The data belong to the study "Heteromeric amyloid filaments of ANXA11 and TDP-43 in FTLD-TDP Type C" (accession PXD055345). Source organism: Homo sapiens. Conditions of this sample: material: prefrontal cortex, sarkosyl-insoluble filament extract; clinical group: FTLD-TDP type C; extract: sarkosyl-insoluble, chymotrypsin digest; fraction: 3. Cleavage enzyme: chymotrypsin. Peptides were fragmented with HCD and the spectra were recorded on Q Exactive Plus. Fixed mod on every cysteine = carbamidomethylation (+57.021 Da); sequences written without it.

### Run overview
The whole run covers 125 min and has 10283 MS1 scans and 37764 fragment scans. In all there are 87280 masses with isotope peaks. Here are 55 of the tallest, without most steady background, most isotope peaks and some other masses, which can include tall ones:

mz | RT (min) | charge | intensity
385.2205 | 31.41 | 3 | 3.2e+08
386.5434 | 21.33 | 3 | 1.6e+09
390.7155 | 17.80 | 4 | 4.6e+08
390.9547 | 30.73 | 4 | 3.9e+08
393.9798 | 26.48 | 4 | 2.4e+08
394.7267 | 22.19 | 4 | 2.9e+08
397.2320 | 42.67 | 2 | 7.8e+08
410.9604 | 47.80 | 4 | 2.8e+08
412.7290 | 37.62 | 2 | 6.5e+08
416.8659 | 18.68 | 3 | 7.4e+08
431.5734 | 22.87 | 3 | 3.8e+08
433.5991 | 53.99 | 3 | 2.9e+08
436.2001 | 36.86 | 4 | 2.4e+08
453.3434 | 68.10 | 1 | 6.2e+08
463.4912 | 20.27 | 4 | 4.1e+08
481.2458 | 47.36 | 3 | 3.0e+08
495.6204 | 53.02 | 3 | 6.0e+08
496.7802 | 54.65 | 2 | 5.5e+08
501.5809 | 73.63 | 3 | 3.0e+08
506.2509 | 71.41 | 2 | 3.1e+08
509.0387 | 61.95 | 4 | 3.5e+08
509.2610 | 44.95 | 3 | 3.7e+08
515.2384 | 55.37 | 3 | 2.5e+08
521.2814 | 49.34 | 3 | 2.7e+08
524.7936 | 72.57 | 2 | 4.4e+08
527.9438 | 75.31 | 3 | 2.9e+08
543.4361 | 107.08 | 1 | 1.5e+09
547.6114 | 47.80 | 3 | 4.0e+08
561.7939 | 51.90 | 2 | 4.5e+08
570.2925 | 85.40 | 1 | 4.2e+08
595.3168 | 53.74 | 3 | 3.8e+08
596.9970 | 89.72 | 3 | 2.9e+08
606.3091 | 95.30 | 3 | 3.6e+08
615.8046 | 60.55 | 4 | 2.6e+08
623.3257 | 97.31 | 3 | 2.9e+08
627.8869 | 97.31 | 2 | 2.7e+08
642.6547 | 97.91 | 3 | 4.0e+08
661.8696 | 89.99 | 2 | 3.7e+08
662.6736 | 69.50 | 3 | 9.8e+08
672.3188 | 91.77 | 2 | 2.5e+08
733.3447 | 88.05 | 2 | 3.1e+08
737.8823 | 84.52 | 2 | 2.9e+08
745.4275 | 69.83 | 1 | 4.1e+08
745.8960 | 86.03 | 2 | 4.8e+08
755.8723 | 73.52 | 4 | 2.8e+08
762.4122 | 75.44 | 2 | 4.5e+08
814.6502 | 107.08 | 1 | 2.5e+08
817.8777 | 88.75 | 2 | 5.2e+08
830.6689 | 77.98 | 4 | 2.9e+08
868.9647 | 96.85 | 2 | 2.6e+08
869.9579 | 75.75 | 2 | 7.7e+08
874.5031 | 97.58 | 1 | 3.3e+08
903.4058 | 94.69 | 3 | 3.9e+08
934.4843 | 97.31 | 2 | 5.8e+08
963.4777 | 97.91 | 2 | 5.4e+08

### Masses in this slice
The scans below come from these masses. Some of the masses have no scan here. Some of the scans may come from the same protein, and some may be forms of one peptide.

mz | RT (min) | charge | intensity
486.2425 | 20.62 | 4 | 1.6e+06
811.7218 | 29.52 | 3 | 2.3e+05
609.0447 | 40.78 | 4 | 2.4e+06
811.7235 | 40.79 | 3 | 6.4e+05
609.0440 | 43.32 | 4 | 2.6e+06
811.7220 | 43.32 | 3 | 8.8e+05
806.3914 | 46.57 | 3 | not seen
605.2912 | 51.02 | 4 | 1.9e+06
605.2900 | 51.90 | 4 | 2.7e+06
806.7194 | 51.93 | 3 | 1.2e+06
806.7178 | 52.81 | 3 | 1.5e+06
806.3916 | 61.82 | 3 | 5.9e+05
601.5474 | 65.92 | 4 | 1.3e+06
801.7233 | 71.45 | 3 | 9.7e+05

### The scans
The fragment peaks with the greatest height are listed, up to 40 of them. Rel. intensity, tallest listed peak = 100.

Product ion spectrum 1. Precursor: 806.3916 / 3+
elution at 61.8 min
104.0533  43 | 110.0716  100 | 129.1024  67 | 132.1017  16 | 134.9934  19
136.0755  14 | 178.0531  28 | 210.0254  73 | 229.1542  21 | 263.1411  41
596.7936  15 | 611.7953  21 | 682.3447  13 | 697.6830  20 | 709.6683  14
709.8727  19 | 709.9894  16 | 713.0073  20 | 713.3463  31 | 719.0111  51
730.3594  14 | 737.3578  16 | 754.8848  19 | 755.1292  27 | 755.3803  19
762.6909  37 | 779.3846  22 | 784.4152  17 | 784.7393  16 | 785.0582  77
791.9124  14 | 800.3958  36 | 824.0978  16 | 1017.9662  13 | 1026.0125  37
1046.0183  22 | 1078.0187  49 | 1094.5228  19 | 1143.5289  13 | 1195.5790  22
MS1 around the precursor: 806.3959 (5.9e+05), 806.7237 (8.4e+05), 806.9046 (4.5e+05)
Assignment: SSSKRM[Oxidation]NTGEKTTMRDLSQML
Reliability: high, 90%
Alternative assignments: -
Source protein: Syntaxin-binding protein 1 (STXBP1, P61764)
Explained peaks: immonium M = 104.05 | y1 = 132.10 | y2 = 263.14 | b11++ = 611.80 | y13++ = 755.38 | precursor-CH4SO+++ = 785.06 | precursor-H2O+++ = 800.40 | b19++ = 1078.02 | y9 = 1094.52 | b20++ = 1143.53 | y10 = 1195.58

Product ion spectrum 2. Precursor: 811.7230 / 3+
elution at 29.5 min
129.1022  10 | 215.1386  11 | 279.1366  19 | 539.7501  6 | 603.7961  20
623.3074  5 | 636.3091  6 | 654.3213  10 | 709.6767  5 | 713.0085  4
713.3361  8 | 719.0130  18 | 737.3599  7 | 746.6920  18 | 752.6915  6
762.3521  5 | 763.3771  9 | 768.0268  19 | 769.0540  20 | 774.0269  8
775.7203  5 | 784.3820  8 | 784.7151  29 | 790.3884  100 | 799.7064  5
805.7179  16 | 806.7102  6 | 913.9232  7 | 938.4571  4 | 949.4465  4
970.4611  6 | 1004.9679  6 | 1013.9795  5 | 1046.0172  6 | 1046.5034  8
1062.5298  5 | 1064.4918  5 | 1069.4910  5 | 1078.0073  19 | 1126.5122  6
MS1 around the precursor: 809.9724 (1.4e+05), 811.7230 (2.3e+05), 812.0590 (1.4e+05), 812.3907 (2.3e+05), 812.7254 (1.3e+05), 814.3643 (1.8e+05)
Assignment: SSSKRMNTGEKTTM[Oxidation]RDLSQM[Oxidation]L
Reliability: high, 90%
Alternative assignments: -
Source protein: Syntaxin-binding protein 1 (STXBP1, P61764)
Explained peaks: y2-CH4SO = 215.14 | y2 = 279.14 | b10++ = 539.75 | b11++ = 603.80 | b12++ = 654.32 | y13-H2O++ = 762.35 | precursor-CH4SO+++ = 790.39 | precursor-H2O+++ = 805.72 | b16++ = 913.92 | b9 = 949.45 | b17++ = 970.46 | b18-H2O++ = 1004.97 | b18++ = 1013.98 | b19-NH3++ = 1069.49 | b19++ = 1078.01 | y9 = 1126.51

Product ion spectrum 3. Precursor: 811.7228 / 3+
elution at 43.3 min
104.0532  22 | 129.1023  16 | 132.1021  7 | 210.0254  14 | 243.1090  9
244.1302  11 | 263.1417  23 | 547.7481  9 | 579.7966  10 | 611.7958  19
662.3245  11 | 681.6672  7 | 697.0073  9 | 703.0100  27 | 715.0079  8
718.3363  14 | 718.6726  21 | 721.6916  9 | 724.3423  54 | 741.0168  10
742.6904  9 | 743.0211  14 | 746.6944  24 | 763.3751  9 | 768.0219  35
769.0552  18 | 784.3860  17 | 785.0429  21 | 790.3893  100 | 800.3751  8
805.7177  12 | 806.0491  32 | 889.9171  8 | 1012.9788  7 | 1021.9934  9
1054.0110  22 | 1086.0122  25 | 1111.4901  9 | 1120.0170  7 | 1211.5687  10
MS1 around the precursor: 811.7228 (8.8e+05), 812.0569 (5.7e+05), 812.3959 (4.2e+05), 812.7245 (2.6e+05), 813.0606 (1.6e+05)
Relative to scan 1, the neutral mass is about 15.99 Da heavier. The peaks in common include that scan's b11++, y1 and y2. Shifted by that mass, divided by the ion's charge: that scan's b19++ to 1086.01, y10 to 1211.57, y13++ to 763.38.
Assignment: SSSKRM[Oxidation]NTGEKTTM[Oxidation]RDLSQML
Reliability: high, 90%
Alternative assignments: -
Source protein: Syntaxin-binding protein 1 (STXBP1, P61764)
Explained peaks: immonium M = 104.05 | y1 = 132.10 | y2 = 263.14 | b10++ = 547.75 | b11++ = 611.80 | b12++ = 662.32 | y13++ = 763.38 | precursor-CH4SO+++ = 790.39 | precursor-H2O+++ = 805.72 | precursor-NH3+++ = 806.05 | b18-H2O++ = 1012.98 | b18++ = 1021.99 | b19++ = 1086.01 | y10 = 1211.57

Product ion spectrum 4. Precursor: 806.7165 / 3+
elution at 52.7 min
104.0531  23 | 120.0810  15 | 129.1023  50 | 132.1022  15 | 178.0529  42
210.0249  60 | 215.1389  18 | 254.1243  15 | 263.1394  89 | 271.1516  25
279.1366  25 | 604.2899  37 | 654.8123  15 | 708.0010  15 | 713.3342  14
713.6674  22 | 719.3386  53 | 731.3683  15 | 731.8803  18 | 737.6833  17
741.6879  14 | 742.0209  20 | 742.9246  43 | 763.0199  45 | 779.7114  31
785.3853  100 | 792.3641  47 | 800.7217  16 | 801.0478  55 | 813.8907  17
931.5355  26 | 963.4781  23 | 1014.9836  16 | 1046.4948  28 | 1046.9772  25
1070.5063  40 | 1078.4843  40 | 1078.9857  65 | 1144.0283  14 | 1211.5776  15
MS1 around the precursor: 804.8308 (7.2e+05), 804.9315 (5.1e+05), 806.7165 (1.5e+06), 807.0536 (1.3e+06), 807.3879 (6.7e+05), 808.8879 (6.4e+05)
Against scan 3, the neutral mass is about 15.02 Da lighter. The peaks in common include that scan's y1 and y10. Moved by the same mass, divided by the ion's charge: scan 3's b11++ to 604.29, b12++ to 654.81.
Assignment: SSSKRMN[Deamidated]TGEKTTMRDLSQM[Oxidation]L
Reliability: moderate, 80%
Alternative assignments: SSSKRMN[Deamidated]TGEKTTM[Oxidation]RDLSQML (very low, 10%)
Source protein: Syntaxin-binding protein 1 (STXBP1, P61764)
Explained peaks (first sequence): immonium M = 104.05 | y1 = 132.10 | y2-CH4SO = 215.14 | y2 = 279.14 | b11++ = 604.29 | b12++ = 654.81 | precursor-CH4SO+++ = 785.39 | b7 = 792.36 | precursor-H2O+++ = 800.72 | precursor-NH3+++ = 801.05 | y14++ = 813.89 | y17++ = 1014.98 | b19++ = 1070.51 | b20++ = 1144.03 | y10 = 1211.58

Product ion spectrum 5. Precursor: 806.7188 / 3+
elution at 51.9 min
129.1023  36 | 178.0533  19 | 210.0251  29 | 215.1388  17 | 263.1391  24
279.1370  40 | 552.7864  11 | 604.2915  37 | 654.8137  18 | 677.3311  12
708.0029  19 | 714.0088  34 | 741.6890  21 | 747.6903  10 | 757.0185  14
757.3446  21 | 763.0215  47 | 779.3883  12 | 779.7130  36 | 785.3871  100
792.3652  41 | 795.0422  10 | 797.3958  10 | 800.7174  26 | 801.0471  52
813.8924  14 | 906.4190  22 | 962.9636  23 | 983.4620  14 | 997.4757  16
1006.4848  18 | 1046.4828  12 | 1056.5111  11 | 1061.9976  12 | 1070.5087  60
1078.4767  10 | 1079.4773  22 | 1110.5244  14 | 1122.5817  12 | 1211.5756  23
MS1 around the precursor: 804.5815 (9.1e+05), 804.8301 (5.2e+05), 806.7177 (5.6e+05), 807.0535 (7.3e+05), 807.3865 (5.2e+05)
Relative to scan 3, the neutral mass is about 15.01 Da lighter. Shared peaks include that scan's y10. Moved by the same mass, divided by the ion's charge: that scan's b11++ to 604.29, b12++ to 654.81.
Assignment: SSSKRMN[Deamidated]TGEKTTMRDLSQM[Oxidation]L
Reliability: high, 85%
Alternative assignments: other (very low, 15%)
Source protein: Syntaxin-binding protein 1 (STXBP1, P61764)
Explained peaks: y2-CH4SO = 215.14 | y2 = 279.14 | b11++ = 604.29 | b12++ = 654.81 | precursor-CH4SO+++ = 785.39 | b7 = 792.37 | precursor-H2O+++ = 800.72 | precursor-NH3+++ = 801.05 | y14++ = 813.89 | b16++ = 906.42 | b17++ = 962.96 | b18-H2O++ = 997.48 | b18++ = 1006.48 | b19-NH3++ = 1062.00 | b19++ = 1070.51 | b10 = 1079.48 | y9 = 1110.52 | y10 = 1211.58

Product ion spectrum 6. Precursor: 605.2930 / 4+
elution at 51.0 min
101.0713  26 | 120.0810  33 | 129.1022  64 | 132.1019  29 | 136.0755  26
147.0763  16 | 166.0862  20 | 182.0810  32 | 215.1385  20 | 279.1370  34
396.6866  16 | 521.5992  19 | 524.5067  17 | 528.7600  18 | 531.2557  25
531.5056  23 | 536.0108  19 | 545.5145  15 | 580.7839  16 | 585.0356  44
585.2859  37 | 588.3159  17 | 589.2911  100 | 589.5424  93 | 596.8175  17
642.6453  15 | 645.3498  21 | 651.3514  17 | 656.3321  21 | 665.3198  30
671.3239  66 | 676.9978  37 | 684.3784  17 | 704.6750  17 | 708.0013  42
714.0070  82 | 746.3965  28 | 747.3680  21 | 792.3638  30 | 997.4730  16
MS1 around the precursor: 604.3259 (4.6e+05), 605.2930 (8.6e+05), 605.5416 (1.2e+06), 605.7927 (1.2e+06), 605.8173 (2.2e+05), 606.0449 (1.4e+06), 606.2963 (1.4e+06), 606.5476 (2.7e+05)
Assignment: SSSKRMN[Deamidated]TGEKTTMRDLSQM[Oxidation]L
Reliability: moderate, 65%
Alternative assignments: SSSKRMN[Deamidated]TGEKTTM[Oxidation]RDLSQML (very low, 10%); other (very low, 25%)
Source protein: Syntaxin-binding protein 1 (STXBP1, P61764), if the peptide is right
Explained peaks (first sequence): immonium Q = 101.07 | y1 = 132.10 | a2 = 147.08 | y2-CH4SO = 215.14 | y2 = 279.14 | b7++ = 396.69 | precursor-CH4SO++++ = 589.29 | precursor-CH4SO++++ isotope = 589.54 | b18+++ = 671.32 | b19+++ = 714.01 | b7 = 792.36 | b18-H2O++ = 997.47

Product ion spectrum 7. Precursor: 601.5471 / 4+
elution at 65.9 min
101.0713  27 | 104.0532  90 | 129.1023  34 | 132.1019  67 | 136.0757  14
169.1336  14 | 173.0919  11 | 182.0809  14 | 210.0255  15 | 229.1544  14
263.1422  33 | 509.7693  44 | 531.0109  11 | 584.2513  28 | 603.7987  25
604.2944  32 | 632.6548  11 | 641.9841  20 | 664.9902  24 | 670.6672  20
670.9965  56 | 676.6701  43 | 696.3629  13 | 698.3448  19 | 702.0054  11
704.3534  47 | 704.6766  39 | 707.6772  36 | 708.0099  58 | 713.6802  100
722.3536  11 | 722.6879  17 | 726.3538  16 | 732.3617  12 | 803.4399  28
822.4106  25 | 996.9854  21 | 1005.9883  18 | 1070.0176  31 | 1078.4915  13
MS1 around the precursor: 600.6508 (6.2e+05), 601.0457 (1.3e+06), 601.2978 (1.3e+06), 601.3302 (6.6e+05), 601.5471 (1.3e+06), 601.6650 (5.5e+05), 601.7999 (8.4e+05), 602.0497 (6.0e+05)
Assignment: SSSKRMNTGEKTTMRDLSQML selected as M+2
Reliability: high, 90%
Alternative assignments: -
Source protein: Syntaxin-binding protein 1 (STXBP1, P61764)
Explained peaks: immonium Q = 101.07 | immonium M = 104.05 | y1 = 132.10 | y2 = 263.14 | b11++ = 603.80 | b16+++ = 604.29 | b17+++ = 641.98 | b18+++ = 671.00 | b19+++ = 713.68 | b18-H2O++ = 996.99 | b18++ = 1005.99 | b19++ = 1070.02 | b10 = 1078.49

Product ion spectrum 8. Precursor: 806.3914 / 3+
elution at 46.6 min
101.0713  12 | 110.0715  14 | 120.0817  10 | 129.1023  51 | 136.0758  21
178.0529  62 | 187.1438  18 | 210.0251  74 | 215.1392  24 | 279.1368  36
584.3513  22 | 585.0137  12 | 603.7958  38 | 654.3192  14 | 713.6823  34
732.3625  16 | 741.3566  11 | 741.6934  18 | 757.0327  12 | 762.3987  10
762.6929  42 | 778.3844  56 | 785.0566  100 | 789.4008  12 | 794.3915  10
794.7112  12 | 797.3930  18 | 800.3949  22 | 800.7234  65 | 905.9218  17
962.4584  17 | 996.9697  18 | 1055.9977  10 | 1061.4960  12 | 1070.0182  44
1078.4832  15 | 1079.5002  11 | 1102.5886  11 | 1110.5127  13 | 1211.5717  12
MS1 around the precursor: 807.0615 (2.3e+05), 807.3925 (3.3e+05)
Relative to scan 3, the neutral mass is about 15.99 Da lighter. The peaks in common include that scan's y10. Shifted by that mass, divided by the ion's charge: scan 3's b11++ to 603.80, b12++ to 654.32.
Assignment: SSSKRMNTGEKTTMRDLSQM[Oxidation]L
Reliability: high, 90%
Alternative assignments: -
Source protein: Syntaxin-binding protein 1 (STXBP1, P61764)
Explained peaks: immonium Q = 101.07 | y2-CH4SO = 215.14 | y2 = 279.14 | b11++ = 603.80 | b12++ = 654.32 | precursor-CH4SO+++ = 785.06 | precursor-H2O+++ = 800.39 | precursor-NH3+++ = 800.72 | b16++ = 905.92 | b17++ = 962.46 | b18-H2O++ = 996.97 | b19-NH3++ = 1061.50 | b19++ = 1070.02 | b10 = 1078.48 | y9 = 1110.51 | y10 = 1211.57

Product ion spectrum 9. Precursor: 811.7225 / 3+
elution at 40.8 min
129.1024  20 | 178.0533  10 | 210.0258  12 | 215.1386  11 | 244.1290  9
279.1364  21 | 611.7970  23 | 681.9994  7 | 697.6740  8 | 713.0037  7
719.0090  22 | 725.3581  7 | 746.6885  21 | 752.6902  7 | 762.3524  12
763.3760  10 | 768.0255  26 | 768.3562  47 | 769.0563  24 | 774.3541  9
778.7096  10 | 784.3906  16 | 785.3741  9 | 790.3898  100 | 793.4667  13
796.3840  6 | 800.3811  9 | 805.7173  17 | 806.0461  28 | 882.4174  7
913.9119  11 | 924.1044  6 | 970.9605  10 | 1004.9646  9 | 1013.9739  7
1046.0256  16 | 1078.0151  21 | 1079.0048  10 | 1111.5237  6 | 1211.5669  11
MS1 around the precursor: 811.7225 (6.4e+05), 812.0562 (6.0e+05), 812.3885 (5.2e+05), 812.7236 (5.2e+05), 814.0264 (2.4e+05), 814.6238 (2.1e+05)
Same precursor as scan 3, but 3 min earlier. A modification may sit on another residue here, which would move the fragments between the two sites. The peaks in common include scan 3's b11++, y10 and y13++.
Assignment: SSSKRM[Oxidation]NTGEKTTMRDLSQM[Oxidation]L
Reliability: high, 90%
Alternative assignments: -
Source protein: Syntaxin-binding protein 1 (STXBP1, P61764)
Explained peaks: y2-CH4SO = 215.14 | y2 = 279.14 | b11++ = 611.80 | y13++ = 763.38 | precursor-CH4SO+++ = 790.39 | precursor-H2O+++ = 805.72 | precursor-NH3+++ = 806.05 | b16++ = 913.91 | b18-H2O++ = 1004.96 | b18++ = 1013.97 | b19++ = 1078.02 | y10 = 1211.57

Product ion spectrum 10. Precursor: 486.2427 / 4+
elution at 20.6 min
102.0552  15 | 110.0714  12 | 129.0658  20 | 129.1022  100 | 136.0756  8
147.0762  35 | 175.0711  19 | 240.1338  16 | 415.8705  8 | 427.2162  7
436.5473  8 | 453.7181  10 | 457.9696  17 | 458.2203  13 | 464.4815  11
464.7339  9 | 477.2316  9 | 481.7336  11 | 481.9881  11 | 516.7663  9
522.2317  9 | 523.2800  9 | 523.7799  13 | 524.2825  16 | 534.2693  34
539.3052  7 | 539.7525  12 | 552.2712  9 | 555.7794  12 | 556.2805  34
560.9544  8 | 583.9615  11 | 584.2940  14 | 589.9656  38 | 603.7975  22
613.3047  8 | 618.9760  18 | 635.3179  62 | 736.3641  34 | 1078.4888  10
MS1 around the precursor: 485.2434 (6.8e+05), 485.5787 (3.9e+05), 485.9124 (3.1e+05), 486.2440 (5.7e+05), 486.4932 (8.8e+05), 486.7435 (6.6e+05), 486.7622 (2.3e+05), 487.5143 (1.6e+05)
Compared with scan 8, the neutral mass is about 475.21 Da lighter. Recurring here: that scan's b10 and b11++. Moved by the same mass: that scan's y10 to 736.36 (y6 here).
Assignment: SSSKRMNTGEKTTMRDL
Reliability: high, 90%
Alternative assignments: -
Source protein: Syntaxin-binding protein 1 (STXBP1, P61764)
Explained peaks: immonium E = 102.06 | a2 = 147.08 | b2 = 175.07 | b12+++ = 436.55 | y16++++ = 464.48 | y16++++ isotope = 464.73 | precursor-NH3++++ = 481.99 | y4 = 534.27 | b10++ = 539.75 | y14+++ = 560.95 | y15+++ = 589.97 | b11++ = 603.80 | y16+++ = 618.98 | y5 = 635.32 | y6 = 736.36 | b10 = 1078.49

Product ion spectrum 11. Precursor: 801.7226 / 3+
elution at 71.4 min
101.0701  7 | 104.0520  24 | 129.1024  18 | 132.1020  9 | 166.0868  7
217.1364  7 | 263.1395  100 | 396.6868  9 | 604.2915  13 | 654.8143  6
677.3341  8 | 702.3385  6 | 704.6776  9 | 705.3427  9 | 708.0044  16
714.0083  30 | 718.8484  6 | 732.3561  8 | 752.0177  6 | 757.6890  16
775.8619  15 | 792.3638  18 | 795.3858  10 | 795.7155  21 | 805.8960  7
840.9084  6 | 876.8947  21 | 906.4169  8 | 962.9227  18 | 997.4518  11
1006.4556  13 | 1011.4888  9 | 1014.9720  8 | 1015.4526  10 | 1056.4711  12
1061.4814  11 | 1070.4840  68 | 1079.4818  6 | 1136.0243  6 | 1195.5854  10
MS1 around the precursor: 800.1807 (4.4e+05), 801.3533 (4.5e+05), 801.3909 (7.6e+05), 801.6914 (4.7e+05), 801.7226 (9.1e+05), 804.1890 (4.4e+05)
Assignment: SSSKRMN[Deamidated]TGEKTTMRDLSQML selected as M+1
Reliability: high, 90%
Alternative assignments: -
Source protein: Syntaxin-binding protein 1 (STXBP1, P61764)
Explained peaks: immonium Q = 101.07 | immonium M = 104.05 | y1 = 132.10 | y2 = 263.14 | b7++ = 396.69 | b11++ = 604.29 | b12++ = 654.81 | b6 = 677.33 | b13++ = 705.34 | b7 = 792.36 | precursor-H2O+++ = 795.39 | precursor-NH3+++ = 795.72 | y14++ = 805.90 | b16++ = 906.42 | b10-H2O = 1061.48 | b10 = 1079.48 | b20++ = 1136.02 | y10 = 1195.59

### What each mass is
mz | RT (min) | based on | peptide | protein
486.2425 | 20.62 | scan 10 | SSSKRMNTGEKTTMRDL | STXBP1
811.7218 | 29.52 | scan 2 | SSSKRMNTGEKTTM[Oxidation]RDLSQM[Oxidation]L | STXBP1
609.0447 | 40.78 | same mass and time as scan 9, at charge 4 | SSSKRM[Oxidation]NTGEKTTMRDLSQM[Oxidation]L | STXBP1
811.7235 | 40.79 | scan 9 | SSSKRM[Oxidation]NTGEKTTMRDLSQM[Oxidation]L | STXBP1
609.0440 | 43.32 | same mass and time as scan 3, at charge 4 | SSSKRM[Oxidation]NTGEKTTM[Oxidation]RDLSQML | STXBP1
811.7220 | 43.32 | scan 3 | SSSKRM[Oxidation]NTGEKTTM[Oxidation]RDLSQML | STXBP1
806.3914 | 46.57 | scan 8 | SSSKRMNTGEKTTMRDLSQM[Oxidation]L | STXBP1
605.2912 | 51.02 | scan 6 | SSSKRMN[Deamidated]TGEKTTMRDLSQM[Oxidation]L (uncertain) | STXBP1, if the peptide is right
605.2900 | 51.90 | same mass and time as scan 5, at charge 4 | SSSKRMN[Deamidated]TGEKTTMRDLSQM[Oxidation]L | STXBP1
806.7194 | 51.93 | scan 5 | SSSKRMN[Deamidated]TGEKTTMRDLSQM[Oxidation]L | STXBP1
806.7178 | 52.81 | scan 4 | SSSKRMN[Deamidated]TGEKTTMRDLSQM[Oxidation]L (site uncertain) | STXBP1
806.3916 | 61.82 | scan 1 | SSSKRM[Oxidation]NTGEKTTMRDLSQML | STXBP1
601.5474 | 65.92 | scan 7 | SSSKRMNTGEKTTMRDLSQML selected as M+2 | STXBP1
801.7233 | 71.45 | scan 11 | SSSKRMN[Deamidated]TGEKTTMRDLSQML selected as M+1 | STXBP1

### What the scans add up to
- Scans 1, 2, 3, 4, 5, 7, 8, 9, 10 and 11: 2 peptides of Syntaxin-binding protein 1 (STXBP1, P61764). These scans cover residues 311-331 of its 594 residues. Scan 6 may belong here too.